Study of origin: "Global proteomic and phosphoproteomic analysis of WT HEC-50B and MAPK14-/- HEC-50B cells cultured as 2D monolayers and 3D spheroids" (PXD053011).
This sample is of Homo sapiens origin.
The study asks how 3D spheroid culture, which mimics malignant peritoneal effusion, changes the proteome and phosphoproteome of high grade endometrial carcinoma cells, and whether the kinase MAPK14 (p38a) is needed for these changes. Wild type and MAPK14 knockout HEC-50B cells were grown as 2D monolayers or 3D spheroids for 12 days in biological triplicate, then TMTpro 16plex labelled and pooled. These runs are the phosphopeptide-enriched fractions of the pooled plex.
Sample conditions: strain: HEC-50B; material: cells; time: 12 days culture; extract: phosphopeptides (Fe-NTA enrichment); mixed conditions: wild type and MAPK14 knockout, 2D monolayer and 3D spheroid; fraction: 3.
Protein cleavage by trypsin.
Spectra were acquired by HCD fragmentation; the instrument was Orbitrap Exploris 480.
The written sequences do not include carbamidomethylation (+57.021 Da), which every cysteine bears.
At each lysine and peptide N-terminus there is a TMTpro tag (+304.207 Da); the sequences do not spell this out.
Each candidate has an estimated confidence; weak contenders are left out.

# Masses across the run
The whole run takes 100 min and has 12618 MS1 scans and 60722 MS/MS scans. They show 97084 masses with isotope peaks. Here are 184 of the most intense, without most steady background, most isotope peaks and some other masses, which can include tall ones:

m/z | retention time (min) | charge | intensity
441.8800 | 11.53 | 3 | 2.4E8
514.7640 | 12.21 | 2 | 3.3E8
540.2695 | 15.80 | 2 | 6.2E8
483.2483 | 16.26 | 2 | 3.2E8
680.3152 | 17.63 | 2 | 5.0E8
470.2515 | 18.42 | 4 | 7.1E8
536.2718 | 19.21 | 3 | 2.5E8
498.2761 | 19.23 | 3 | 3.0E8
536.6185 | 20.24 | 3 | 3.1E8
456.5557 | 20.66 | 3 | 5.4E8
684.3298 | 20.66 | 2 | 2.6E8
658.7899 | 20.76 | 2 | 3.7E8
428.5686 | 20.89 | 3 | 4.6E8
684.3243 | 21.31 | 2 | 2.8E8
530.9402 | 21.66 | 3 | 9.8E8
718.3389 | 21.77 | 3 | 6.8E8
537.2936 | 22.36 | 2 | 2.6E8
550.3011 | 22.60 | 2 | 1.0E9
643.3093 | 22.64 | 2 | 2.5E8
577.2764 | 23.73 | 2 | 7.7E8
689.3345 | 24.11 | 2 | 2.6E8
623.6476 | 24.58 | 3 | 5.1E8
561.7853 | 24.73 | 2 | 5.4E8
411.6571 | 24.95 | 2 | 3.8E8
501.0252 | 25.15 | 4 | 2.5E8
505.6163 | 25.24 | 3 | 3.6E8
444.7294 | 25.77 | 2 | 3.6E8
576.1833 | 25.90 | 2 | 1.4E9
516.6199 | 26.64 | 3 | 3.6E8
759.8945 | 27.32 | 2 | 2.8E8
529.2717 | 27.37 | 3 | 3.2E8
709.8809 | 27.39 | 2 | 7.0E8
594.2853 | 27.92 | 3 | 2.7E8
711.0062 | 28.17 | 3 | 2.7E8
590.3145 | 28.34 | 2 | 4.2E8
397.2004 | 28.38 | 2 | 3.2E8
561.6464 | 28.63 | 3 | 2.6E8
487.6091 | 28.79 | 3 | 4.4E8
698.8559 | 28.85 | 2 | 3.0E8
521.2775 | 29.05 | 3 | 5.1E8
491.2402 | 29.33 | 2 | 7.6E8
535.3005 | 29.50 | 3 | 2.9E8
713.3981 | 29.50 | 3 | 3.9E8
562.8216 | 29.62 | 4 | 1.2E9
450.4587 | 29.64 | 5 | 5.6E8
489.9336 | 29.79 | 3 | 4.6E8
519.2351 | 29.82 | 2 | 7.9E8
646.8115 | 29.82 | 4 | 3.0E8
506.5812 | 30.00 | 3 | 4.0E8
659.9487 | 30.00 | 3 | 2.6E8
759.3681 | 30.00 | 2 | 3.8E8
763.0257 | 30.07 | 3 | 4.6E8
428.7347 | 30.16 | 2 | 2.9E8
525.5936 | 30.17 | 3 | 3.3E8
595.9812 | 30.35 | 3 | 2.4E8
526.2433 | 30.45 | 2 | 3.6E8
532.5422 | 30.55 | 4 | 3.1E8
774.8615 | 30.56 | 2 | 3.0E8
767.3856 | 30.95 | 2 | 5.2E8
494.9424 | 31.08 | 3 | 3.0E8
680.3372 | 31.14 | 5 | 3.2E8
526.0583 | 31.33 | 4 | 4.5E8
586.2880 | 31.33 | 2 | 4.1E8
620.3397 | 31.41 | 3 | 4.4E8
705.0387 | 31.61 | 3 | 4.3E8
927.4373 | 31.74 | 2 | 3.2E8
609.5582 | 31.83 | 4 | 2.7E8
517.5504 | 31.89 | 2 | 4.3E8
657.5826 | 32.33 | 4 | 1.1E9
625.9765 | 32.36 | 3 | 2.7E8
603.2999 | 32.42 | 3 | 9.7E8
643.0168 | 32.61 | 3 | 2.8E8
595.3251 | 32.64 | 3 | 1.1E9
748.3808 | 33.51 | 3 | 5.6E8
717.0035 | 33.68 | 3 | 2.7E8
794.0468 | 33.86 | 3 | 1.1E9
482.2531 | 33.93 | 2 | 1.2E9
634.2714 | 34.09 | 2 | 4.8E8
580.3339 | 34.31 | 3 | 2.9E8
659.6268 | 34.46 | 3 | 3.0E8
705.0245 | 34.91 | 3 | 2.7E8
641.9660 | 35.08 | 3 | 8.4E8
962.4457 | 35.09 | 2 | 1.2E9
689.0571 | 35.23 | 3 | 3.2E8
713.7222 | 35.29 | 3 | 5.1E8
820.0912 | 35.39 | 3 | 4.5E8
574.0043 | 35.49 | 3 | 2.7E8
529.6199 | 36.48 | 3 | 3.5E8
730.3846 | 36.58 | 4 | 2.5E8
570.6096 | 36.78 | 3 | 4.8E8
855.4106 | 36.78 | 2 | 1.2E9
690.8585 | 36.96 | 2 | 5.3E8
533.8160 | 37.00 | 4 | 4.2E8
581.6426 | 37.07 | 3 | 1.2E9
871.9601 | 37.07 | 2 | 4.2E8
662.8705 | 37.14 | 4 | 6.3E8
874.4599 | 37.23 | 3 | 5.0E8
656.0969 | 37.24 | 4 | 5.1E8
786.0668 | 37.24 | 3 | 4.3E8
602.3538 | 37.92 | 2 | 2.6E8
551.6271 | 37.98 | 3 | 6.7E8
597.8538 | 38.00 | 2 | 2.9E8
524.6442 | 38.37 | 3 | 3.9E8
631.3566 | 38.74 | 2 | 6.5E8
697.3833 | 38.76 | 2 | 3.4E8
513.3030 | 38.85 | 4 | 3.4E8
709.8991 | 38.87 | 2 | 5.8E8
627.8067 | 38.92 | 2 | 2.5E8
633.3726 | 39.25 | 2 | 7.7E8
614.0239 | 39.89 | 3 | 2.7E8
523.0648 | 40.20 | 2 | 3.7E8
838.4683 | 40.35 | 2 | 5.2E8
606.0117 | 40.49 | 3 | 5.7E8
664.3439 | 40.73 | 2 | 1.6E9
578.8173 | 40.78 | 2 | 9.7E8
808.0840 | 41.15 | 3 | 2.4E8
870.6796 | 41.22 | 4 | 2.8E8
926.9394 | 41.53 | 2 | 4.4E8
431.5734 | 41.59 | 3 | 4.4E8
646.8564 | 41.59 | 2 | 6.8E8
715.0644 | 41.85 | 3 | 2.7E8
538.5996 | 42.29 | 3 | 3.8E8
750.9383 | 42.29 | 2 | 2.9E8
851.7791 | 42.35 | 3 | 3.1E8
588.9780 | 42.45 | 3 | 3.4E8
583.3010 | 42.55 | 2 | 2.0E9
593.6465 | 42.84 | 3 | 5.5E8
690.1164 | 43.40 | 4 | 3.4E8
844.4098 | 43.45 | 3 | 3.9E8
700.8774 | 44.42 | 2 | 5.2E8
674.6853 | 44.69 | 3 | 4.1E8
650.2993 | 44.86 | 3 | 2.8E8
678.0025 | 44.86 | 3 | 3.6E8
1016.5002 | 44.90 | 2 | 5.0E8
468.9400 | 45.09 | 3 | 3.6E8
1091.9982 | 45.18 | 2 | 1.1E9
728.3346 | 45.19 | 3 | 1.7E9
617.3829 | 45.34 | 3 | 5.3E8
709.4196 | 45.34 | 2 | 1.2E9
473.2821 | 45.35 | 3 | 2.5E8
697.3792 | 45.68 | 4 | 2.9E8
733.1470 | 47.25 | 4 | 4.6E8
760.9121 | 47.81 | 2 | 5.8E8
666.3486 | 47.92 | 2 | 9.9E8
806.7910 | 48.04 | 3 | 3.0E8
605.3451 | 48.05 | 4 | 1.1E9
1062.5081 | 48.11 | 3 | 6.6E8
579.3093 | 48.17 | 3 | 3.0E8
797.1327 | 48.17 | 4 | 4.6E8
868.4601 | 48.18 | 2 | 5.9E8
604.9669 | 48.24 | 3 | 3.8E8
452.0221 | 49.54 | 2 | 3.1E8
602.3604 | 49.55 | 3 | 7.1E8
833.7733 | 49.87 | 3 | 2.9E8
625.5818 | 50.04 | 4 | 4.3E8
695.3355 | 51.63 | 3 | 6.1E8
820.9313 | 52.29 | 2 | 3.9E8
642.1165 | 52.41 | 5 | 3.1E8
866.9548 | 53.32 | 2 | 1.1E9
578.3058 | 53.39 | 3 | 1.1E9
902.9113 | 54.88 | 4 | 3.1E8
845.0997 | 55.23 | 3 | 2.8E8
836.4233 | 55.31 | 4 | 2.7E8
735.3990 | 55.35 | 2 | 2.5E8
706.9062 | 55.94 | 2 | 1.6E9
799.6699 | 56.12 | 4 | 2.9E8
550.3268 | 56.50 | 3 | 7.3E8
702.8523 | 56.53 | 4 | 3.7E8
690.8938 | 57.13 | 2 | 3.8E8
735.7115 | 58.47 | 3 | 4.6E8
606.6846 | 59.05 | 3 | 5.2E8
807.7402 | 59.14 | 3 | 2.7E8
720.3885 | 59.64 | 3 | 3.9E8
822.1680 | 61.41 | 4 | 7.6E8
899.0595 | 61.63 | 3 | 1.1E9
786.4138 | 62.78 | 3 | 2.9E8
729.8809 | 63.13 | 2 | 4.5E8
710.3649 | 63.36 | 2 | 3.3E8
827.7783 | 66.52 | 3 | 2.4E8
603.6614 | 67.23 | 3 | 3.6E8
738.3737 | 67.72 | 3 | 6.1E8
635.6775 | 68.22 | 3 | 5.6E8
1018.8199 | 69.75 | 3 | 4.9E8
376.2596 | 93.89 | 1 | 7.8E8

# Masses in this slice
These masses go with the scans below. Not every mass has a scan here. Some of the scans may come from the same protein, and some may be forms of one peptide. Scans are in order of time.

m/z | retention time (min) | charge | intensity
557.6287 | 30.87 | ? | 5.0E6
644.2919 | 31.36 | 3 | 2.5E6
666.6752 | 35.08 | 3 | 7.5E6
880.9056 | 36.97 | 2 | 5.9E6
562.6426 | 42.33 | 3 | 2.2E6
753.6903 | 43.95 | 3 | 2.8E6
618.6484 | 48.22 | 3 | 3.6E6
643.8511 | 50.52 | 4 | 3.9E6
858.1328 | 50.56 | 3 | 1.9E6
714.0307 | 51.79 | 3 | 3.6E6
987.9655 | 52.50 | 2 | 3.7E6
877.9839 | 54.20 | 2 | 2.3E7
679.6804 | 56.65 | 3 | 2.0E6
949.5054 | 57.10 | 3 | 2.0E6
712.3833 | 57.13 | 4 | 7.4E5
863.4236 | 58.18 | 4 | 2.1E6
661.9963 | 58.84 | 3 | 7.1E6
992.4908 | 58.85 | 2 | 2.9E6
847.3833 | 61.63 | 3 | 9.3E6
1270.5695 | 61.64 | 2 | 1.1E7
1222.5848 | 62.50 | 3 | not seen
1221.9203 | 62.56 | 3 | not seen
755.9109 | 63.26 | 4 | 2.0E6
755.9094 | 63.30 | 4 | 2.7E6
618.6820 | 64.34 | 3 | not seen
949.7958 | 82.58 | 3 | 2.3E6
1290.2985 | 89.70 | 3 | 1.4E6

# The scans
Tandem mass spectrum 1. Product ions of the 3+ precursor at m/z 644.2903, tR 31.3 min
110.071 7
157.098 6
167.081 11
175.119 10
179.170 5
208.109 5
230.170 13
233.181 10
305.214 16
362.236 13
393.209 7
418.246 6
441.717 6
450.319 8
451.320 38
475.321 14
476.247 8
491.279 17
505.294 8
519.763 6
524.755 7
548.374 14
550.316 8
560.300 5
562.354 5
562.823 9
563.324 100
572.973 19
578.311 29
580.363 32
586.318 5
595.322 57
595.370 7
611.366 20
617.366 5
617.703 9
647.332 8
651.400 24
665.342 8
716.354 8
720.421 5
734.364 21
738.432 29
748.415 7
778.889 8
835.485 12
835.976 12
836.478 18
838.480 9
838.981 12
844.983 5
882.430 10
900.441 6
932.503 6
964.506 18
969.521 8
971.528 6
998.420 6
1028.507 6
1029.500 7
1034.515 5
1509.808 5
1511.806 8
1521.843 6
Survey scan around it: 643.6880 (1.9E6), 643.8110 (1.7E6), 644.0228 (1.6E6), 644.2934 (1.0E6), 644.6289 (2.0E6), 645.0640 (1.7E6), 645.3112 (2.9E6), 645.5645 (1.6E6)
Best match: GESSS(ph)PS(ph)PSAEK, strong, 90%
Explained peaks: 305.21 (cleaved tag) | 362.24 (b1) | 418.25 (y5++) | 451.32 (y1) | 491.28 (b2) | 550.32 (a3) | 560.30 (b3-H2O) | 562.35 (y2-H2O) | 578.31 (b3) | 580.36 (y2) | 647.33 (b4-H2O) | 651.40 (y3) | 665.34 (b4) | 720.42 (y4-H2O) | 734.36 (b5-H3PO4) | 738.43 (y4) | 835.49 (y5) | 998.42 (b7-H3PO4)

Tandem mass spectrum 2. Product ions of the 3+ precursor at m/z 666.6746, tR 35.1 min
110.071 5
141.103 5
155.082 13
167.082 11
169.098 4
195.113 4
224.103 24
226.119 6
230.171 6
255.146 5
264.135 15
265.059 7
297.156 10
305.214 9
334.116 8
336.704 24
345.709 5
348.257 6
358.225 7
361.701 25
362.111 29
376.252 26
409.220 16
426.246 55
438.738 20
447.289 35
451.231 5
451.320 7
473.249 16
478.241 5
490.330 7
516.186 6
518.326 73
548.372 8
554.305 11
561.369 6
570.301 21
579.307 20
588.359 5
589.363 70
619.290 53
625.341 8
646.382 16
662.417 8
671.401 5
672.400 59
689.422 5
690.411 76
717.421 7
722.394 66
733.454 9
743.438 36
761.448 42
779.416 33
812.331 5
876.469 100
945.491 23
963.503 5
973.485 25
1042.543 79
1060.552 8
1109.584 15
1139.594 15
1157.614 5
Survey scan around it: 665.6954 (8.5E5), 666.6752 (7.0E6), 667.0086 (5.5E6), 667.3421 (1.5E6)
Best match: AAAATAPPS(ph)PGPAQPGPR, very strong, 99%
Explained peaks: 141.10 (internal AP-CO) | 155.08 (internal PG) | 169.10 (internal AP) | 195.11 (internal PP) | 226.12 (internal QP) | 255.15 (y2-NH3) | 265.06 (internal PS(ph)) | 297.16 (internal PAQ) | 305.21 (cleaved tag) | 348.26 (a1) | 361.70 (y7++) | 362.11 (internal PPS(ph)) | 376.25 (b1) | 409.22 (y4-NH3) | 426.25 (y4) | 438.74 (y9++) | 447.29 (b2) | 451.23 (internal PGPAQ) | 473.25 (y10-H3PO4++) | 490.33 (a3) | 516.19 (internal PPS(ph)PG) | 518.33 (b3) | 554.31 (y5) | 561.37 (a4) | 570.30 (y12-H3PO4++) | 589.36 (b4) | 619.29 (y12++) | 625.34 (y6) | 662.42 (a5) | 672.40 (b5-H2O) | 690.41 (b5) | 722.39 (y7) | 733.45 (a6) | 743.44 (b6-H2O) | 761.45 (b6) | 779.42 (y8) | 876.47 (y9) | 945.49 (y10-H3PO4) | 1042.54 (y11-H3PO4) | 1139.59 (y12-H3PO4)

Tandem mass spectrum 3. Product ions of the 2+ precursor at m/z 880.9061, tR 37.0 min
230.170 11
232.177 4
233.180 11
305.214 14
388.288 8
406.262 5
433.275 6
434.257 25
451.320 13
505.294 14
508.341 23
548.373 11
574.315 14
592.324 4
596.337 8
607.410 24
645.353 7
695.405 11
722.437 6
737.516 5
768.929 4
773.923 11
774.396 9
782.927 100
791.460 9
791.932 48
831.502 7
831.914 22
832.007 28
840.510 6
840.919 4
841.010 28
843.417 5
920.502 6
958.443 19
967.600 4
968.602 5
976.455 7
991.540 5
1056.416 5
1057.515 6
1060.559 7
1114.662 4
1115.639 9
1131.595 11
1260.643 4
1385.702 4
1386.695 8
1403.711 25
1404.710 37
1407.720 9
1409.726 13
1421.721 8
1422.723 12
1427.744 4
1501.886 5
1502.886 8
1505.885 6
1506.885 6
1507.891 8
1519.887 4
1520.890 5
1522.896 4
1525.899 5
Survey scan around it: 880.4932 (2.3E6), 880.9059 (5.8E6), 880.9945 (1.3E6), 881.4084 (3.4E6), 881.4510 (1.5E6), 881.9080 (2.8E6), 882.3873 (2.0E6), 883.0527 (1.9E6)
Best match: EAS(ph)AES(ph)DVGK, very strong, 99%
Explained peaks: 305.21 (cleaved tag) | 406.26 (a1) | 434.26 (b1) | 451.32 (y1) | 505.29 (b2) | 508.34 (y2) | 574.32 (b3-H3PO4) | 607.41 (y3) | 645.35 (b4-H3PO4) | 722.44 (y4) | 774.40 (b5-H3PO4) | 791.46 (y5-H3PO4) | 831.91 (precursor-H3PO4++) | 920.50 (y6-H3PO4) | 991.54 (y7-H3PO4) | 1056.42 (b7-H3PO4)

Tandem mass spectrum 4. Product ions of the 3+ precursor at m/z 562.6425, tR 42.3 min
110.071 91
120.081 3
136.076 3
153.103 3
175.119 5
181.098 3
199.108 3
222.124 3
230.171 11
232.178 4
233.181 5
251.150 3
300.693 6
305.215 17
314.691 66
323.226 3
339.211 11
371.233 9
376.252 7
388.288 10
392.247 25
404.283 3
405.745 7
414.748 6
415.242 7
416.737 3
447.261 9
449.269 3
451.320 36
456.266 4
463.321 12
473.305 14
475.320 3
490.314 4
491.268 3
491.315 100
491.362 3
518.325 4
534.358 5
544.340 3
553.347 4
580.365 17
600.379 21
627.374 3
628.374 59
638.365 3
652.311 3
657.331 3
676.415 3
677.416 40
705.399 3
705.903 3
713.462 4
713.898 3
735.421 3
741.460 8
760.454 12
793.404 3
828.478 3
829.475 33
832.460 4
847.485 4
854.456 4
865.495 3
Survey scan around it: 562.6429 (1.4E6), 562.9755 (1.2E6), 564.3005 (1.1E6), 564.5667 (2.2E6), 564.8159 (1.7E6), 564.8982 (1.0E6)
Best match: SVHIST(ph)PEK, strong, 90%; alternatively SVHIS(ph)TPEK, very weak, 10%
Positional isomers that this scan does not fully resolve.
Explained peaks for the first candidate: 110.07 (immonium H) | 251.15 (internal HI) | 305.22 (cleaved tag) | 314.69 (b3++) | 339.21 (y3++) | 371.23 (b4++) | 392.25 (b1) | 405.75 (b5-H2O++) | 414.75 (b5++) | 451.32 (y1) | 456.27 (b6-H3PO4++) | 463.32 (a2) | 473.31 (b2-H2O) | 491.32 (b2) | 580.37 (y2) | 600.38 (a3) | 628.37 (b3) | 677.42 (y3) | 713.46 (a4) | 741.46 (b4) | 760.45 (y4-H3PO4) | 847.49 (y5-H3PO4)

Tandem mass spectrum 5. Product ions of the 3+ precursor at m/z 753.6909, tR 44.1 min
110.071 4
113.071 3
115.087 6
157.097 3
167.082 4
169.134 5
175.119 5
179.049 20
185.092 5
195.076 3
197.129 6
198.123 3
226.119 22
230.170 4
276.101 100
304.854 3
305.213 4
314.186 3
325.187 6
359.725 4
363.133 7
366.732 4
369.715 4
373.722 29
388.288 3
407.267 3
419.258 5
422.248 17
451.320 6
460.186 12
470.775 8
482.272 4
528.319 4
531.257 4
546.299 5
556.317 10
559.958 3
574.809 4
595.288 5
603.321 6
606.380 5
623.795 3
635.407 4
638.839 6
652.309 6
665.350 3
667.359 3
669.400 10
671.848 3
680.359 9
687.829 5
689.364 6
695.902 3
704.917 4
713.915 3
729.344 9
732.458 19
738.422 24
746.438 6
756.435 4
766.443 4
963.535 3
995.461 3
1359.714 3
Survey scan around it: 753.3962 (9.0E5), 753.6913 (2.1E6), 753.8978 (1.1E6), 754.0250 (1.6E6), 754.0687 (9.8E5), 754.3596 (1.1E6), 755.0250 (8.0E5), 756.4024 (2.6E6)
Best match: NHLS(ph)PQQGGATPQVPSPC, very strong, 99%
Explained peaks: 110.07 (immonium H) | 157.10 (internal PS-CO) | 167.08 (internal PS-H2O) | 169.13 (internal VP-CO) | 179.05 (y1) | 185.09 (internal PS) | 197.13 (internal VP) | 198.12 (internal PQ-CO) | 226.12 (internal PQ) | 276.10 (y2) | 305.21 (cleaved tag) | 325.19 (internal PQV) | 363.13 (y3) | 369.72 (b4-H3PO4++) | 419.26 (b1) | 460.19 (y4) | 482.27 (b6-H3PO4++) | 528.32 (a2) | 531.26 (b6++) | 546.30 (b7-H3PO4++) | 556.32 (b2) | 574.81 (b8-H3PO4++) | 595.29 (b7++) | 603.32 (b9-H3PO4++) | 623.80 (b8++) | 638.84 (b10-H3PO4++) | 652.31 (b9++) | 669.40 (b3) | 687.83 (b10++) | 689.36 (b11-H3PO4++) | 729.34 (b11-H2O++) | 738.42 (b4-H3PO4) | 963.54 (b6-H3PO4) | 995.46 (y10-H2O)

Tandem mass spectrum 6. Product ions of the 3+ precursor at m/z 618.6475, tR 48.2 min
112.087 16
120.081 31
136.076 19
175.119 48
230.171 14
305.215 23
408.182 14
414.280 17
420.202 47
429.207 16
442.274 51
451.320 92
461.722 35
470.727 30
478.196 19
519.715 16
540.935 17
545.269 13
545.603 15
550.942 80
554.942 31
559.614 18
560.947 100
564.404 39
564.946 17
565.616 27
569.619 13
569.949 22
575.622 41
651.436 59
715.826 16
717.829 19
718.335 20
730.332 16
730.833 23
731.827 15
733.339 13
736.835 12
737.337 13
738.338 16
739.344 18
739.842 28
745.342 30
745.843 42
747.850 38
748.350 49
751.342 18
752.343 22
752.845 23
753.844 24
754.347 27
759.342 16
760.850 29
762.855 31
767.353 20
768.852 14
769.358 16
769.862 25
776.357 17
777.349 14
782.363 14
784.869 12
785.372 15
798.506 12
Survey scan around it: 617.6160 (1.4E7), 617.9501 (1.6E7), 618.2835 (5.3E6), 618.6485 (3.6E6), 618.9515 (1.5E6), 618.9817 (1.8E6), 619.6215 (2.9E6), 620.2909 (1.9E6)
Best match: HSS(ph)SGDTFSLK, weak, 45%; alternatively HSSS(ph)GDTFSLK, very weak, 25%; alternatively HS(ph)SSGDTFSLK, very weak, 25%
Positional isomers that this scan does not fully resolve.
Explained peaks for the first candidate: 120.08 (immonium F) | 305.22 (cleaved tag) | 414.28 (a1) | 429.21 (b6-H3PO4++) | 442.27 (b1) | 451.32 (y1) | 478.20 (b6++) | 519.72 (b7-H2O++) | 564.40 (y2) | 651.44 (y3) | 798.51 (y4)

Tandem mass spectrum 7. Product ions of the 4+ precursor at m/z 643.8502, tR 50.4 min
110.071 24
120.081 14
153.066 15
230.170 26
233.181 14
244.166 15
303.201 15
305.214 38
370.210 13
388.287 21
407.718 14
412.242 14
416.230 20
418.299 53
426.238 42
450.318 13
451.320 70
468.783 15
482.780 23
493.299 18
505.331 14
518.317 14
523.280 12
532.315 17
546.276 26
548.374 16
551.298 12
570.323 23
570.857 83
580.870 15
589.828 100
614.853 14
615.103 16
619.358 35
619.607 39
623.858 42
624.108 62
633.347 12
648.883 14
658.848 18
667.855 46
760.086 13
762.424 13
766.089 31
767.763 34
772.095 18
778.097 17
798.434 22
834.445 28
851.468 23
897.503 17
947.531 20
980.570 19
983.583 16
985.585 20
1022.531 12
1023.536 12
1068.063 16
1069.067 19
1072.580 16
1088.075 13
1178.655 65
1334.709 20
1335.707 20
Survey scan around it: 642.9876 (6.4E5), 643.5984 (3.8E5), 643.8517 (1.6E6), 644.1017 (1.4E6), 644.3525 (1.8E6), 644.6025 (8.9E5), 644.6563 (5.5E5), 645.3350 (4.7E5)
Best match: RNFELVDSS(ph)PCKK, very strong, 98%
Explained peaks: 120.08 (immonium F) | 305.21 (cleaved tag) | 426.24 (b4++) | 451.32 (y1) | 482.78 (b5++) | 532.32 (b6++) | 570.86 (y4++) | 589.83 (b7++) | 619.36 (precursor-H3PO4++++) | 619.61 (precursor-H3PO4++++ iso1) | 633.35 (b8++) | 648.88 (y6-H3PO4++) | 667.86 (b9-H3PO4++) | 834.45 (b4-NH3) | 851.47 (b4) | 947.53 (b5-NH3) | 1178.66 (b7) | 1334.71 (b9-H3PO4) | 1335.71 (b9-H3PO4 iso1)

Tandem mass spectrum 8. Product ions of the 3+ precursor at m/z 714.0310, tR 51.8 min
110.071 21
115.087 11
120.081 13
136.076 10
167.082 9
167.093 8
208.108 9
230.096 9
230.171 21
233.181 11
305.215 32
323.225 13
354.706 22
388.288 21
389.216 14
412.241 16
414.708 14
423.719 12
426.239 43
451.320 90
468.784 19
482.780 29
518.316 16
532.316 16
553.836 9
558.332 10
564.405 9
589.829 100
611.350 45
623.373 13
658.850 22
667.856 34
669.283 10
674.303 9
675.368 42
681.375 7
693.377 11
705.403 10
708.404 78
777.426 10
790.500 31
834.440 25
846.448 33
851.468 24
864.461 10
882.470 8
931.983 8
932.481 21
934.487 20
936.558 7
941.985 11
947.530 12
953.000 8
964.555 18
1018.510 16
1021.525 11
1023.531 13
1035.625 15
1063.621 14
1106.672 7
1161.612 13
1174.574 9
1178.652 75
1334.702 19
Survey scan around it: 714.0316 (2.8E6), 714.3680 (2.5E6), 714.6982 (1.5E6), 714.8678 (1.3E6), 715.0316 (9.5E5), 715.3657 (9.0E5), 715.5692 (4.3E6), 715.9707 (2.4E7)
Compared with scan 7, the neutral mass is about 432.30 Da lighter. The peaks in common include that scan's b4, b4++, b5++, b6++, b7, b7++ and y1. Moved by the same mass, divided by the ion's charge: that scan's y4++ to 354.71 (y3++ here).
Best match: RNFELVDSS(ph)PCK, very strong, 98%
Explained peaks: 120.08 (immonium F) | 305.22 (cleaved tag) | 354.71 (y3++) | 389.22 (y4-H3PO4++) | 426.24 (b4++) | 451.32 (y1) | 482.78 (b5++) | 532.32 (b6++) | 558.33 (b2-NH3) | 589.83 (b7++) | 611.35 (y2) | 667.86 (b9-H3PO4++) | 681.38 (precursor-H3PO4+++) | 705.40 (b3-NH3) | 708.40 (y3) | 777.43 (y4-H3PO4) | 834.44 (b4-NH3) | 851.47 (b4) | 864.46 (y5-H3PO4) | 936.56 (a5) | 947.53 (b5-NH3) | 964.56 (b5) | 1035.63 (a6) | 1063.62 (b6) | 1178.65 (b7) | 1334.70 (b9-H3PO4)

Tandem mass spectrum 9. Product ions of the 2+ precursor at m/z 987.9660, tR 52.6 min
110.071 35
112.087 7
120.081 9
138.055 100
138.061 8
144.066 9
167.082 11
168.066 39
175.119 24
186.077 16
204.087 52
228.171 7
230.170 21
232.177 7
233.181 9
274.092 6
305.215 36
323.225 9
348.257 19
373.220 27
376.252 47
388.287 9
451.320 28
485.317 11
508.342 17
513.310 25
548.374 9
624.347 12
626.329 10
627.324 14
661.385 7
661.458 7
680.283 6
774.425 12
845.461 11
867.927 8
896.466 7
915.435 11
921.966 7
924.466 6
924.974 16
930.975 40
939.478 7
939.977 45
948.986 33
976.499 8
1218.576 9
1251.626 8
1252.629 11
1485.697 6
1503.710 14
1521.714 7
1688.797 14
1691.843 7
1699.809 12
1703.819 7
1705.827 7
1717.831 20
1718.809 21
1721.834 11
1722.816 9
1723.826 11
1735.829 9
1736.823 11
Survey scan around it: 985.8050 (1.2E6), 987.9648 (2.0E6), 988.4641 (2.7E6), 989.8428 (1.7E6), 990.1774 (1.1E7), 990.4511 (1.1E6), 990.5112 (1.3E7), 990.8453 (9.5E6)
Best match: AHFNAMFQPSS(ph)PTR, moderate, 70%; alternatively AHFNAMFQPS(ph)SPTR, very weak, 25%
Positional isomers that this scan does not fully resolve.
Explained peaks for the first candidate: 110.07 (immonium H) | 112.09 (immonium R-NH3) | 120.08 (immonium F) | 175.12 (y1) | 305.22 (cleaved tag) | 348.26 (a1) | 373.22 (y3) | 376.25 (b1) | 485.32 (a2) | 513.31 (b2) | 774.43 (b4) | 845.46 (b5) | 976.50 (b6) | 1251.63 (b8) | 1252.63 (b8 iso1)

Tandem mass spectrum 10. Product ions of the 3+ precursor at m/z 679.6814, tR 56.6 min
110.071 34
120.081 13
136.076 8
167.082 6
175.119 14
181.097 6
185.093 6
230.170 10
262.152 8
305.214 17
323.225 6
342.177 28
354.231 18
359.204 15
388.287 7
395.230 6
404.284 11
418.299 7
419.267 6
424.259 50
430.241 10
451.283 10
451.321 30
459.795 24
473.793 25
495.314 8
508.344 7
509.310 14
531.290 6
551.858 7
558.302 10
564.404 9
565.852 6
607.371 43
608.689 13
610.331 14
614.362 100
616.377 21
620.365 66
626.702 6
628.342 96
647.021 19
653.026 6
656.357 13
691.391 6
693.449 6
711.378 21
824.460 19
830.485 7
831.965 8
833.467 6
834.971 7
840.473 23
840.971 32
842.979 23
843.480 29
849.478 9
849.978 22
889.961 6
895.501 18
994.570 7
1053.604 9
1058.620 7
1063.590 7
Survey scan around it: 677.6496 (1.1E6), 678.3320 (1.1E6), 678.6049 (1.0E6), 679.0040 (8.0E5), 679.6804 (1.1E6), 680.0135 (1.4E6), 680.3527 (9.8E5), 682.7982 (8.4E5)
Best match: VFRAS(ph)VALT(ph)PTAPSR, very strong, 99%
Explained peaks: 120.08 (immonium F) | 175.12 (y1) | 262.15 (y2) | 305.21 (cleaved tag) | 342.18 (y3-NH3) | 354.23 (b3++) | 359.20 (y3) | 404.28 (b1) | 424.26 (b5-H3PO4++) | 430.24 (y4) | 473.79 (b6-H3PO4++) | 509.31 (b7-H3PO4++) | 531.29 (y5) | 558.30 (b7++) | 565.85 (b8-H3PO4++) | 610.33 (y6-H2O) | 628.34 (y6) | 647.02 (precursor-H3PO4+++) | 656.36 (b9-H3PO4++) | 711.38 (y7-H3PO4) | 824.46 (y8-H3PO4) | 895.50 (y9-H3PO4) | 994.57 (y10-H3PO4)

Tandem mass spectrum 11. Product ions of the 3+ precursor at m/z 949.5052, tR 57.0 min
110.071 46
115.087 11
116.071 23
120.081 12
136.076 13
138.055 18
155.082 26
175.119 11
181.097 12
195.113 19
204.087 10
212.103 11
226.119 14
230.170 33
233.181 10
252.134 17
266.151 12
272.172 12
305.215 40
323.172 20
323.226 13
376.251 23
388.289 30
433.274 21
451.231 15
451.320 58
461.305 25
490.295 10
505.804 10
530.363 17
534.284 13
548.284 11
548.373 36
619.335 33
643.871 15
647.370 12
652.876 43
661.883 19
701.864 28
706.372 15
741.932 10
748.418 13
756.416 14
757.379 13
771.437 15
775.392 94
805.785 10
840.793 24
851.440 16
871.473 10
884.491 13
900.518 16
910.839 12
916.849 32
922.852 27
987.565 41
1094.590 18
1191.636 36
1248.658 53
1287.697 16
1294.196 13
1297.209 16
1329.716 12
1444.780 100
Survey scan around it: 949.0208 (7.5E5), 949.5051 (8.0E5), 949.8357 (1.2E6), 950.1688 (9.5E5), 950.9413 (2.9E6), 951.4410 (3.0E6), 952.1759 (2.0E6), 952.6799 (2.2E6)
Best match: ANESS(ph)PKPVGPPPERDIASLP, very strong, 98%
Explained peaks: 116.07 (y1) | 252.13 (internal GPP) | 305.22 (cleaved tag) | 376.25 (b1) | 490.30 (b2) | 619.34 (b3) | 652.88 (b7-H3PO4++) | 701.86 (b7++) | 706.37 (b4) | 771.44 (y7) | 775.39 (b5-H3PO4) | 916.85 (precursor-H3PO4+++) | 987.57 (y16++) | 1094.59 (y10) | 1191.64 (y11) | 1248.66 (y12) | 1329.72 (y13-H2O) | 1444.78 (y14)

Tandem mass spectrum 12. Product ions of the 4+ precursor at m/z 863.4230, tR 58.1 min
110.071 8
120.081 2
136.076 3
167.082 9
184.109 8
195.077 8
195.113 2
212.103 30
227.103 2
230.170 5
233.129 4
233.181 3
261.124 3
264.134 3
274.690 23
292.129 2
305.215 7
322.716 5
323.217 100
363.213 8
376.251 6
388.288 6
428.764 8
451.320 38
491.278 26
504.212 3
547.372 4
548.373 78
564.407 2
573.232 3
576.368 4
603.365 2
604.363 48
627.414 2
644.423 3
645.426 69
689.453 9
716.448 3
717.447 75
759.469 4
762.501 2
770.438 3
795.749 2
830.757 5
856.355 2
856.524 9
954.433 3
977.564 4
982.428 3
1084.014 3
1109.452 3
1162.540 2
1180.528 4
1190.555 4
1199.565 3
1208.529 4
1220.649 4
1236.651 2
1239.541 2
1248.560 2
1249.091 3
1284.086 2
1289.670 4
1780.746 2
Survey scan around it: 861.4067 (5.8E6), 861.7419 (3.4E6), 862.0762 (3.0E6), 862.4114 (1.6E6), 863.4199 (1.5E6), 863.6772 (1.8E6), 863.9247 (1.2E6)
Best match: ADLIPYQDS(ph)PEGPDHSSASSGVPNPPK, moderate, 70%; alternatively ADLIPYQDSPEGPDHS(ph)SASSGVPNPPK, very weak, 10%; alternatively ADLIPYQDSPEGPDHSS(ph)ASSGVPNPPK, very weak, 10%
Positional isomers that this scan does not fully resolve.
Explained peaks for the first candidate: 110.07 (immonium H) | 136.08 (immonium Y) | 184.11 (internal PN-CO) | 195.11 (internal PP) | 212.10 (internal PN) | 227.10 (internal PE) | 233.13 (internal PY-CO) | 261.12 (internal PY) | 264.13 (internal YQ-CO) | 274.69 (y2++) | 292.13 (internal YQ) | 305.22 (cleaved tag) | 323.22 (y3++) | 376.25 (b1) | 428.76 (y5++) | 451.32 (y1) | 491.28 (b2) | 504.21 (internal PYQD) | 548.37 (y2) | 576.37 (a3) | 604.36 (b3) | 627.41 (y3-H2O) | 645.43 (y3) | 689.45 (a4) | 717.45 (b4) | 759.47 (y4) | 856.52 (y5) | 977.56 (b6) | 1084.01 (b18-H3PO4++) | 1199.57 (b21-H3PO4++) | 1220.65 (b8) | 1239.54 (b21-H2O++) | 1248.56 (b21++) | 1249.09 (b22-H3PO4++) | 1289.67 (b9-H3PO4)

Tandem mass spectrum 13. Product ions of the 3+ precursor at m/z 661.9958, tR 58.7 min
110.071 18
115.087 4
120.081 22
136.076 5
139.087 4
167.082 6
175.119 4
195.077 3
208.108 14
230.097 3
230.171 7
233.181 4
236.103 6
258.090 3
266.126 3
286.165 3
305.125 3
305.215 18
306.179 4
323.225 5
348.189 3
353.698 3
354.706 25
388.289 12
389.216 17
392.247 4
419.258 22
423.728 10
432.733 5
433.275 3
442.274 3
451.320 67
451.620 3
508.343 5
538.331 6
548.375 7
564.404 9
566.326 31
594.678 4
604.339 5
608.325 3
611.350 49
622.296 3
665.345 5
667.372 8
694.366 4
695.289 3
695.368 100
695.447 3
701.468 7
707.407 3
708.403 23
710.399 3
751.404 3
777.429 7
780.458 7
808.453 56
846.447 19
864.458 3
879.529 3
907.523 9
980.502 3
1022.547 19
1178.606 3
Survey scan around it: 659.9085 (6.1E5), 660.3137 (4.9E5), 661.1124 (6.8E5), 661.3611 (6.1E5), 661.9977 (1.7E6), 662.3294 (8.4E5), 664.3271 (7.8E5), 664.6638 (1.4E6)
Against scan 8, this peptide measures about 156.11 Da lighter. Recurring here: scan 8's y1, y2, y3 and y3++. Moved by the same mass: scan 8's b4 to 695.37 (b3 here), b5 to 808.45 (b4 here), b6 to 907.52 (b5 here), b7 to 1022.55 (b6 here).
Best match: NFELVDSS(ph)PCK, very strong, 98%
Explained peaks: 120.08 (immonium F) | 230.10 (internal PC-CO) | 258.09 (internal PC) | 305.22 (cleaved tag) | 306.18 (y2++) | 354.71 (y3++) | 389.22 (y4-H3PO4++) | 419.26 (b1) | 432.73 (y5-H3PO4++) | 451.32 (y1) | 538.33 (a2) | 566.33 (b2) | 611.35 (y2) | 667.37 (a3) | 695.37 (b3) | 708.40 (y3) | 777.43 (y4-H3PO4) | 780.46 (a4) | 808.45 (b4) | 864.46 (y5-H3PO4) | 879.53 (a5) | 907.52 (b5) | 1022.55 (b6) | 1178.61 (b8-H3PO4)

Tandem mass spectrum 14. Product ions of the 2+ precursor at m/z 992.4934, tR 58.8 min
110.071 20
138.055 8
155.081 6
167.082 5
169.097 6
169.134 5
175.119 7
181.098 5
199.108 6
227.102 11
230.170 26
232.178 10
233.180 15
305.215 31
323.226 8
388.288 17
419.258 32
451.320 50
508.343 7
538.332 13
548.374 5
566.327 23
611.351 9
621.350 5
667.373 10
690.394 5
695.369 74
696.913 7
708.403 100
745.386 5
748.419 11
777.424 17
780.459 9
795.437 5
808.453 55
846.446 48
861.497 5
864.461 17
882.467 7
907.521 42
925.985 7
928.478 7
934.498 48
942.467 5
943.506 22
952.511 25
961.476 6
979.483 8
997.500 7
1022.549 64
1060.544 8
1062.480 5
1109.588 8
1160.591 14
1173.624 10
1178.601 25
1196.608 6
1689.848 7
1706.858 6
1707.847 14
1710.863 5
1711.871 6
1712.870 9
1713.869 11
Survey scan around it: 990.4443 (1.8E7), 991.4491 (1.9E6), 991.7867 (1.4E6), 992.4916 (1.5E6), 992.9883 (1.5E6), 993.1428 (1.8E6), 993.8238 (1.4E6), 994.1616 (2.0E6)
The same neutral mass as scan 13, at another charge and at about the same time. The peaks in common include that scan's b2, b3, b4, b5, b6, y1, y2 and y3.
Best match: NFELVDSS(ph)PCK, strong, 90%; alternatively NFELVDS(ph)SPCK, very weak, 5%
Positional isomers that this scan does not fully resolve.
Explained peaks for the first candidate: 305.22 (cleaved tag) | 419.26 (b1) | 451.32 (y1) | 538.33 (a2) | 566.33 (b2) | 611.35 (y2) | 667.37 (a3) | 690.39 (y3-H2O) | 695.37 (b3) | 708.40 (y3) | 777.42 (y4-H3PO4) | 780.46 (a4) | 808.45 (b4) | 864.46 (y5-H3PO4) | 907.52 (b5) | 943.51 (precursor-H3PO4++) | 979.48 (y6-H3PO4) | 1022.55 (b6) | 1109.59 (b7) | 1178.60 (b8-H3PO4)

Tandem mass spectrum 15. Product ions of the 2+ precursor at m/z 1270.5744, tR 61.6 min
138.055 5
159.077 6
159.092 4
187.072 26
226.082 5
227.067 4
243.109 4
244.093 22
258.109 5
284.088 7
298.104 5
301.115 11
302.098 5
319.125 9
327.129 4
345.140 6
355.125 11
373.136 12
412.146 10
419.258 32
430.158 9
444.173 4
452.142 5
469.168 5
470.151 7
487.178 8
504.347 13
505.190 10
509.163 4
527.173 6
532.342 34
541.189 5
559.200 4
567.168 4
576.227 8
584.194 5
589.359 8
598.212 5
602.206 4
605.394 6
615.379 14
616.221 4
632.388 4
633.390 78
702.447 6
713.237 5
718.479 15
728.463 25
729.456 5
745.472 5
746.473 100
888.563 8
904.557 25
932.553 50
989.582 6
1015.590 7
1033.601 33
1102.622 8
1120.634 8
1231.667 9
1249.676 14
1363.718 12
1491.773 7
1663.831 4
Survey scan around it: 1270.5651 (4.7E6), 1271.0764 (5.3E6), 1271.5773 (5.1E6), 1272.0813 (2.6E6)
Best match: NLTLWTSENQGDEGDAGEGEN, very strong, 99%
Explained peaks: 159.08 (internal EG-CO) | 159.09 (immonium W) | 187.07 (internal EG) | 243.11 (internal NQ) | 244.09 (y2-H2O) | 258.11 (internal AGE) | 301.12 (y3-H2O) | 302.10 (y3-NH3) | 319.13 (y3) | 373.14 (internal EGDA) | 419.26 (b1) | 430.16 (y4-H2O) | 487.18 (y5-H2O) | 504.35 (a2) | 505.19 (y5) | 532.34 (b2) | 559.20 (y6-NH3) | 576.23 (y6) | 605.39 (a3) | 615.38 (b3-H2O) | 633.39 (b3) | 718.48 (a4) | 728.46 (b4-H2O) | 746.47 (b4) | 904.56 (a5) | 932.55 (b5) | 1015.59 (b6-H2O) | 1033.60 (b6) | 1102.62 (b7-H2O) | 1120.63 (b7) | 1231.67 (b8-H2O) | 1249.68 (b8) | 1363.72 (b9) | 1491.77 (b10) | 1663.83 (b12)

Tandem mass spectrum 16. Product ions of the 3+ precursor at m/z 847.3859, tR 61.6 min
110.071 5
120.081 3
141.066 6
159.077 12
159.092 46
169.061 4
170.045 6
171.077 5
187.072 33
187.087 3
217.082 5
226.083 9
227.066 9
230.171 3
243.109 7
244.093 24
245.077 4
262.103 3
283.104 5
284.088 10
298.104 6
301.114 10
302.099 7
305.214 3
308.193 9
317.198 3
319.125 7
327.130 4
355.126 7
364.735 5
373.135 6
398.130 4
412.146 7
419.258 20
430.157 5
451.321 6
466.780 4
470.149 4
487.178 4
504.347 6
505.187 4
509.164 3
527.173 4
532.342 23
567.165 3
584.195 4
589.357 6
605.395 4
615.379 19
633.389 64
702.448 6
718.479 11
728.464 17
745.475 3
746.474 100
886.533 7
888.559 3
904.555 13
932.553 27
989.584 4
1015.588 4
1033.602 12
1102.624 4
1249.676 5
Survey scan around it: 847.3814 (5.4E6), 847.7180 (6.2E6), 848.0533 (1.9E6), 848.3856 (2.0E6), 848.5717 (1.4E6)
Same neutral mass as scan 15, in a different charge state and at about the same time. The peaks in common include that scan's b2, b3, b4, b5, b6, b8, y3 and y5.
Best match: NLTLWTSENQGDEGDAGEGEN, very strong, 99%
Explained peaks: 159.08 (internal EG-CO) | 159.09 (immonium W) | 169.06 (internal EG-H2O) | 187.07 (internal EG) | 217.08 (internal SE) | 243.11 (internal NQ) | 244.09 (y2-H2O) | 245.08 (y2-NH3) | 262.10 (y2) | 301.11 (y3-H2O) | 302.10 (y3-NH3) | 305.21 (cleaved tag) | 319.13 (y3) | 373.14 (internal EGDA) | 419.26 (b1) | 430.16 (y4-H2O) | 487.18 (y5-H2O) | 504.35 (a2) | 505.19 (y5) | 532.34 (b2) | 605.40 (a3) | 615.38 (b3-H2O) | 633.39 (b3) | 718.48 (a4) | 728.46 (b4-H2O) | 746.47 (b4) | 904.56 (a5) | 932.55 (b5) | 1015.59 (b6-H2O) | 1033.60 (b6) | 1102.62 (b7-H2O) | 1249.68 (b8)

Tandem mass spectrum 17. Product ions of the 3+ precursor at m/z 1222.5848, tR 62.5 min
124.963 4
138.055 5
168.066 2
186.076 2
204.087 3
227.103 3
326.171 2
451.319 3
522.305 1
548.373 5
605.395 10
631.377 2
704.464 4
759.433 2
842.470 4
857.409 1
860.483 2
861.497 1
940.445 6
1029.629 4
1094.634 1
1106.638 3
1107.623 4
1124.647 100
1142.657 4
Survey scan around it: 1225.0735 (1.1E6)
Best match: TGS(ph)VQTPPDLES(ph)SEEVDAAEGAPEVVGPK with an M+2 precursor, very weak, 30%; alternatively TGS(ph)VQTPPDLESS(ph)EEVDAAEGAPEVVGPK with an M+2 precursor, very weak, 25%; alternatively TGS(ph)VQT(ph)PPDLESSEEVDAAEGAPEVVGPK with an M+2 precursor, very weak, 15%; alternatively T(ph)GSVQTPPDLES(ph)SEEVDAAEGAPEVVGPK with an M+2 precursor, very weak, 5%
Positional isomers that this scan does not fully resolve.
Explained peaks for the first candidate: 326.17 (internal PDL) | 451.32 (y1) | 548.37 (y2) | 605.40 (y3) | 631.38 (b4-H3PO4) | 704.46 (y4) | 759.43 (b5-H3PO4) | 857.41 (b5) | 860.48 (b6-H3PO4) | 940.45 (b6-H2O) | 1029.63 (y7)

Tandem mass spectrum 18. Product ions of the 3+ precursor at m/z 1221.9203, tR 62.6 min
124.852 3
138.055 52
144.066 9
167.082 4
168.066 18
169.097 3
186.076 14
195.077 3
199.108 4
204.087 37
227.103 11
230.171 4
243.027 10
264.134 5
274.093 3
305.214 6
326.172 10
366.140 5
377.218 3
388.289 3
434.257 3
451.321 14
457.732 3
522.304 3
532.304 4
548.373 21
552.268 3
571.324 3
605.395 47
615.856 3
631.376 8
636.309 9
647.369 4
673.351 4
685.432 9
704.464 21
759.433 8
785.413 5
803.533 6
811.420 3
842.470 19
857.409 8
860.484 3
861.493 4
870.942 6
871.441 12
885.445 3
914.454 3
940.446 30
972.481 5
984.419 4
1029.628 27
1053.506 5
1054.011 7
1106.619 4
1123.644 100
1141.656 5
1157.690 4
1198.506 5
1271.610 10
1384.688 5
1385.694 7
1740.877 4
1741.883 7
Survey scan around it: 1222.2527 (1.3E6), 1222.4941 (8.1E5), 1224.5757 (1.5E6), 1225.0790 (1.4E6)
Best match: TGS(ph)VQT(ph)PPDLESSEEVDAAEGAPEVVGPK, very weak, 30%; alternatively TGS(ph)VQTPPDLES(ph)SEEVDAAEGAPEVVGPK, very weak, 25%; alternatively TGS(ph)VQTPPDLESS(ph)EEVDAAEGAPEVVGPK, very weak, 25%
Positional isomers that this scan does not fully resolve.
Explained peaks for the first candidate: 305.21 (cleaved tag) | 326.17 (internal PDL) | 451.32 (y1) | 532.30 (b3-H3PO4) | 548.37 (y2) | 552.27 (internal PPDLE) | 605.40 (y3) | 631.38 (b4-H3PO4) | 704.46 (y4) | 759.43 (b5-H3PO4) | 803.53 (y5) | 857.41 (b5) | 940.45 (b6-H3PO4) | 1029.63 (y7) | 1157.69 (y9)

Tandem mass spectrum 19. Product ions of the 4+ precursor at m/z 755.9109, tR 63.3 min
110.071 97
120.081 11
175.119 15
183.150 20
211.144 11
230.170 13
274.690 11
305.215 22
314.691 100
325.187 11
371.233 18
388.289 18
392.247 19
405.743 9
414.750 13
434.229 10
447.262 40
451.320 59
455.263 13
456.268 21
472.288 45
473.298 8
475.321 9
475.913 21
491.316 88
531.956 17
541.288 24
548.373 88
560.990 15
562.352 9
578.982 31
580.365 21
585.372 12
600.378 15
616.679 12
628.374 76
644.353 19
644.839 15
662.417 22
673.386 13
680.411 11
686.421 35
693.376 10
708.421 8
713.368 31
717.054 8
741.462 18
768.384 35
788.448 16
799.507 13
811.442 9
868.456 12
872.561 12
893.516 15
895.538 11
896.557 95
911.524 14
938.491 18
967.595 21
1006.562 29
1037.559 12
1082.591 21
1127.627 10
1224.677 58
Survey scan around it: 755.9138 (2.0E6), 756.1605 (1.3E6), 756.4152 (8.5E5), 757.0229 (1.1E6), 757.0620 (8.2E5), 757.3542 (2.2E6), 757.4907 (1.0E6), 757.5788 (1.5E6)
Against scan 4, this peptide measures about 1334.71 Da heavier. The peaks in common include scan 4's b1, b2, b3, b3++, b4, b4++ and b5++. Shifted by that mass, divided by the ion's charge: scan 4's y3++ to 1006.56 (y15++ here).
Best match: SVHIST(ph)PEKEPCAPLTIPSIR, moderate, 65%; alternatively SVHIS(ph)TPEKEPCAPLTIPSIR, very weak, 35%
Positional isomers that this scan does not fully resolve.
Explained peaks for the first candidate: 110.07 (immonium H) | 175.12 (y1) | 183.15 (internal PL-CO) | 211.14 (internal PL) | 305.22 (cleaved tag) | 314.69 (b3++) | 371.23 (b4++) | 392.25 (b1) | 405.74 (b5-H2O++) | 414.75 (b5++) | 455.26 (y4-NH3) | 456.27 (b6-H3PO4++) | 472.29 (y4) | 491.32 (b2) | 562.35 (internal EK) | 585.37 (y5) | 600.38 (a3) | 628.37 (b3) | 686.42 (y6) | 741.46 (b4) | 788.45 (internal PEKE) | 799.51 (y7) | 893.52 (y13++) | 896.56 (y8) | 911.52 (b6-H3PO4) | 938.49 (b11-H2O++) | 967.60 (y9) | 1006.56 (y15++) | 1127.63 (y10) | 1224.68 (y11)

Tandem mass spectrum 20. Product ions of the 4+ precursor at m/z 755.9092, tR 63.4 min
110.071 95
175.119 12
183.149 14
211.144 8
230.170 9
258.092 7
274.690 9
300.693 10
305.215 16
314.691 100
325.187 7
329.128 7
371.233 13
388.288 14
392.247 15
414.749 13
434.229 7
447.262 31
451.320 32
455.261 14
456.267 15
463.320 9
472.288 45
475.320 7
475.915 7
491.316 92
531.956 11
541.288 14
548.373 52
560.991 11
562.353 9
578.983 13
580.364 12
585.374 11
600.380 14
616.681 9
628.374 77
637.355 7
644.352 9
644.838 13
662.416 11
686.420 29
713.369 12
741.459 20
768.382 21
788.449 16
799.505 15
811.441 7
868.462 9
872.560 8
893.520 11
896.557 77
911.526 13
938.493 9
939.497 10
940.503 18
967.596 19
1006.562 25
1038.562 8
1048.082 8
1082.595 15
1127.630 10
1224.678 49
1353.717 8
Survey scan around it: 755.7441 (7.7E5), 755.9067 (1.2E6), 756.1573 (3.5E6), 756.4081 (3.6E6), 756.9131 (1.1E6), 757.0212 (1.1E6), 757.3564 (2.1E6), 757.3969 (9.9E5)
Against scan 4, this peptide measures about 1334.70 Da heavier. Shared peaks include scan 4's b1, b2, b3, b3++, b4, b4++ and b5++. Shifted by that mass, divided by the ion's charge: that scan's y3++ to 1006.56 (y15++ here).
Best match: SVHIST(ph)PEKEPCAPLTIPSIR, very strong, 98%
Explained peaks: 110.07 (immonium H) | 175.12 (y1) | 183.15 (internal PL-CO) | 211.14 (internal PL) | 258.09 (internal PC) | 305.22 (cleaved tag) | 314.69 (b3++) | 329.13 (internal PCA) | 371.23 (b4++) | 392.25 (b1) | 414.75 (b5++) | 455.26 (y4-NH3) | 456.27 (b6-H3PO4++) | 463.32 (a2) | 472.29 (y4) | 491.32 (b2) | 562.35 (internal EK) | 585.37 (y5) | 600.38 (a3) | 628.37 (b3) | 686.42 (y6) | 741.46 (b4) | 788.45 (internal PEKE) | 799.51 (y7) | 893.52 (y13++) | 896.56 (y8) | 911.53 (b6-H3PO4) | 938.49 (b11-H2O++) | 967.60 (y9) | 1006.56 (y15++) | 1048.08 (y16-H3PO4++) | 1127.63 (y10) | 1224.68 (y11) | 1353.72 (y12)

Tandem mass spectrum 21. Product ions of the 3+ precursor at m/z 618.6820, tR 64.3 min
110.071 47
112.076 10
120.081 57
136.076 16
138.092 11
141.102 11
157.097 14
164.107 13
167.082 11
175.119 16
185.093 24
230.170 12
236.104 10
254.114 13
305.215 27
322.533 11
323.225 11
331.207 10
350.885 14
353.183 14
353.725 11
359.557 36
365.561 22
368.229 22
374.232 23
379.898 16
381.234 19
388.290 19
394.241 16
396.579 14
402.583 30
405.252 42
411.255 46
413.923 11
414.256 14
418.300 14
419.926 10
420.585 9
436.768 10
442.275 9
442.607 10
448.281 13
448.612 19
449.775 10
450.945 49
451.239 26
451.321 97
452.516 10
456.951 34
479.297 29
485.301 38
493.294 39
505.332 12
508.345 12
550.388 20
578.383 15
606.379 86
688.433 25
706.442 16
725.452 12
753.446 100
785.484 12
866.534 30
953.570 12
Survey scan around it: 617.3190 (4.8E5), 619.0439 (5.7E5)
Best match: STIFISPSS(ph)VK, weak, 55%; alternatively STIFISPS(ph)SVK, weak, 45%
Positional isomers that this scan does not fully resolve.
Explained peaks for the first candidate: 120.08 (immonium F) | 305.22 (cleaved tag) | 353.73 (y4-H3PO4++) | 451.24 (y5++) | 451.32 (y1) | 493.29 (b2) | 550.39 (y2) | 578.38 (a3) | 606.38 (b3) | 706.44 (y4-H3PO4) | 725.45 (a4) | 753.45 (b4) | 866.53 (b5) | 953.57 (b6)

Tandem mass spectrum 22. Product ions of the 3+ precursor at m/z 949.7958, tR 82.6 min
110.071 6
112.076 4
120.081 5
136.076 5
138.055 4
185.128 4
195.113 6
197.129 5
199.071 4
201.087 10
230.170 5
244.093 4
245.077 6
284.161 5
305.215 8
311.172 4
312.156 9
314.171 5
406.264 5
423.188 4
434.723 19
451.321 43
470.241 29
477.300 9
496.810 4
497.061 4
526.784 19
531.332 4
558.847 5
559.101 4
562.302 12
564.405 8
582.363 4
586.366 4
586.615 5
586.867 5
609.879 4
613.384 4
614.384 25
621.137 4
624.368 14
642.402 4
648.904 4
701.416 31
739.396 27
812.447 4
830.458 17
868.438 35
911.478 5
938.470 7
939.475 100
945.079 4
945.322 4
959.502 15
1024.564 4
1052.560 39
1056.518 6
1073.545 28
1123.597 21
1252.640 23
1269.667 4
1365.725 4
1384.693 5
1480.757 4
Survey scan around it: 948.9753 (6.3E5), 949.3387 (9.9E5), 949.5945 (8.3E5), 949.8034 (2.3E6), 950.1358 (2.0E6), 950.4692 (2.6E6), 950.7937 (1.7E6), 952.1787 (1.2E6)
Best match: TAFDEAIAELDT(ph)LNEESYK, very strong, 99%
Explained peaks: 120.08 (immonium F) | 136.08 (immonium Y) | 185.13 (internal AI) | 201.09 (internal EA) | 244.09 (internal NE) | 245.08 (internal DE) | 305.22 (cleaved tag) | 314.17 (internal EAI) | 406.26 (b1) | 451.32 (y1) | 477.30 (b2) | 614.38 (y2) | 624.37 (b3) | 701.42 (y3) | 739.40 (b4) | 812.45 (y4-H2O) | 830.46 (y4) | 868.44 (b5) | 911.48 (a6) | 939.48 (b6) | 959.50 (y5) | 1024.56 (a7) | 1052.56 (b7) | 1056.52 (y6-NH3) | 1073.55 (y6) | 1123.60 (b8) | 1252.64 (b9) | 1269.67 (y8-H3PO4) | 1365.73 (b10) | 1384.69 (y9-H3PO4) | 1480.76 (b11)

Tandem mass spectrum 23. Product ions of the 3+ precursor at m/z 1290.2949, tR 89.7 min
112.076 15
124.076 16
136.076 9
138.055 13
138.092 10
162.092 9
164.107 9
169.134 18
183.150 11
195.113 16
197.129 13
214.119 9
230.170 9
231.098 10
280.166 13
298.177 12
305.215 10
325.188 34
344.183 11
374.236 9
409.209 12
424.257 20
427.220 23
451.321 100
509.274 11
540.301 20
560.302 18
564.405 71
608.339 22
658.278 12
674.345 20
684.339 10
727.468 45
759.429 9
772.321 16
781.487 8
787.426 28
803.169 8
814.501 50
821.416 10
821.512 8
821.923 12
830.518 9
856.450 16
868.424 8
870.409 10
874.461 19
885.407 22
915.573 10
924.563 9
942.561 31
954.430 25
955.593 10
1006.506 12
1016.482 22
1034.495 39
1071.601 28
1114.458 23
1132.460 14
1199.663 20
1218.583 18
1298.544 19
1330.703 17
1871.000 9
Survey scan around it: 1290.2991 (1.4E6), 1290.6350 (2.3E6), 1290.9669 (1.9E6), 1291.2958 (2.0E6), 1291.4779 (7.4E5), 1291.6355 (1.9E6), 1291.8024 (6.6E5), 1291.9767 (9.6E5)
Best match: S(ph)ADNLSCPSPLNVMEPVTELMQEQSYLK, very strong, 99%
Explained peaks: 136.08 (immonium Y) | 169.13 (internal PV-CO) | 197.13 (internal PV) | 214.12 (internal NV) | 231.10 (internal TE) | 280.17 (internal SPL-H2O) | 298.18 (internal SPL) | 305.22 (cleaved tag) | 325.19 (internal PLN) | 344.18 (internal TEL) | 424.26 (internal PLNV) | 427.22 (internal EPVT) | 451.32 (y1) | 509.27 (internal PSPLN) | 540.30 (internal PVTEL) | 560.30 (b3-H3PO4) | 564.41 (y2) | 608.34 (internal PSPLNV) | 658.28 (b3) | 674.35 (b4-H3PO4) | 684.34 (internal PLNVME) | 727.47 (y3) | 772.32 (b4) | 787.43 (b5-H3PO4) | 814.50 (y4) | 874.46 (b6-H3PO4) | 885.41 (b5) | 942.56 (y5) | 954.43 (b6-H2O) | 1034.50 (b7-H3PO4) | 1071.60 (y6) | 1114.46 (b7-H2O) | 1132.46 (b7) | 1199.66 (y7) | 1218.58 (b9-H3PO4) | 1298.54 (b9-H2O) | 1330.70 (y8)

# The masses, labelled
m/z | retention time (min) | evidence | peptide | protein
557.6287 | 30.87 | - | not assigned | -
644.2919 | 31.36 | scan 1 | GESSS(ph)PS(ph)PSAEK | ITPRID2
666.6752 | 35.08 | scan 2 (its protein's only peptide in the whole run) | AAAATAPPS(ph)PGPAQPGPR | SAMD1 (rests on one peptide)
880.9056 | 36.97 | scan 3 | EAS(ph)AES(ph)DVGK | ITPRID2
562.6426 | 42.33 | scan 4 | SVHIST(ph)PEK (site uncertain) | ITPRID2
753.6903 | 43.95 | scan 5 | NHLS(ph)PQQGGATPQVPSPC | SENP3
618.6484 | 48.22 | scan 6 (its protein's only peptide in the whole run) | HSS(ph)SGDTFSLK (site uncertain) | NPHP3 (rests on one peptide)
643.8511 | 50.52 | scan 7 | RNFELVDSS(ph)PCKK | MASTL
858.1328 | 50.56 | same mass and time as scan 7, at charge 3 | RNFELVDSS(ph)PCKK | MASTL
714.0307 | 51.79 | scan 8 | RNFELVDSS(ph)PCK | MASTL
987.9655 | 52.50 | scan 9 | AHFNAMFQPSS(ph)PTR (site uncertain) | GTF3C2
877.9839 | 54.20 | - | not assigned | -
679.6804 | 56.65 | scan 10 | VFRAS(ph)VALT(ph)PTAPSR | ITPRID2
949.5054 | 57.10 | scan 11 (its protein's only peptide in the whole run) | ANESS(ph)PKPVGPPPERDIASLP | AIF1L (rests on one peptide)
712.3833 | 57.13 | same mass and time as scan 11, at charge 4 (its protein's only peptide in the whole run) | ANESS(ph)PKPVGPPPERDIASLP | AIF1L (rests on one peptide)
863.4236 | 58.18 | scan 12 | ADLIPYQDS(ph)PEGPDHSSASSGVPNPPK (site uncertain) | GTF3C2
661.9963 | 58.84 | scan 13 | NFELVDSS(ph)PCK | MASTL
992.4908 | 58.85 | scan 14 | NFELVDSS(ph)PCK (site uncertain) | MASTL
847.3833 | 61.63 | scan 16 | NLTLWTSENQGDEGDAGEGEN | YWHAB
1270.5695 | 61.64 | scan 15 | NLTLWTSENQGDEGDAGEGEN | YWHAB
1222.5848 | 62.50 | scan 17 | TGS(ph)VQTPPDLES(ph)SEEVDAAEGAPEVVGPK with an M+2 precursor (only a guess) | ITPRID2, if the peptide is right
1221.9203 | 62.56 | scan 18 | TGS(ph)VQT(ph)PPDLESSEEVDAAEGAPEVVGPK (only a guess) | ITPRID2, if the peptide is right
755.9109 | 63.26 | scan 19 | SVHIST(ph)PEKEPCAPLTIPSIR (site uncertain) | ITPRID2
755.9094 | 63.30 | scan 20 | SVHIST(ph)PEKEPCAPLTIPSIR | ITPRID2
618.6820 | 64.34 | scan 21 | STIFISPSS(ph)VK (site uncertain) | ITPRID2
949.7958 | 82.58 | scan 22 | TAFDEAIAELDT(ph)LNEESYK | YWHAB
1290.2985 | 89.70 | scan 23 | S(ph)ADNLSCPSPLNVMEPVTELMQEQSYLK | ITPRID2

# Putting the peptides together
- Scans 1, 3, 4, 10, 19, 20, 21 and 23: 7 peptides of Protein ITPRID2 (ITPRID2, P28290). These scans cover residues 312-323, 437-457, 639-648, 798-808, 1055-1082 and 1148-1162 of its 1259 residues. Scans 17 and 18 may belong here too.
- Scans 7, 8, 13 and 14: 3 peptides of Serine/threonine-protein kinase greatwall (MASTL, Q96GX5). These scans cover residues 445-457 of its 879 residues.
- Scans 9 and 12: 2 peptides of General transcription factor 3C polypeptide 2 (GTF3C2, Q8WUA4). These scans cover residues 757-783 and 883-896 of its 911 residues.
- Scans 15, 16 and 22: 2 peptides of 14-3-3 protein beta/alpha (YWHAB, P31946). These scans cover residues 196-214 and 226-246 of its 246 residues.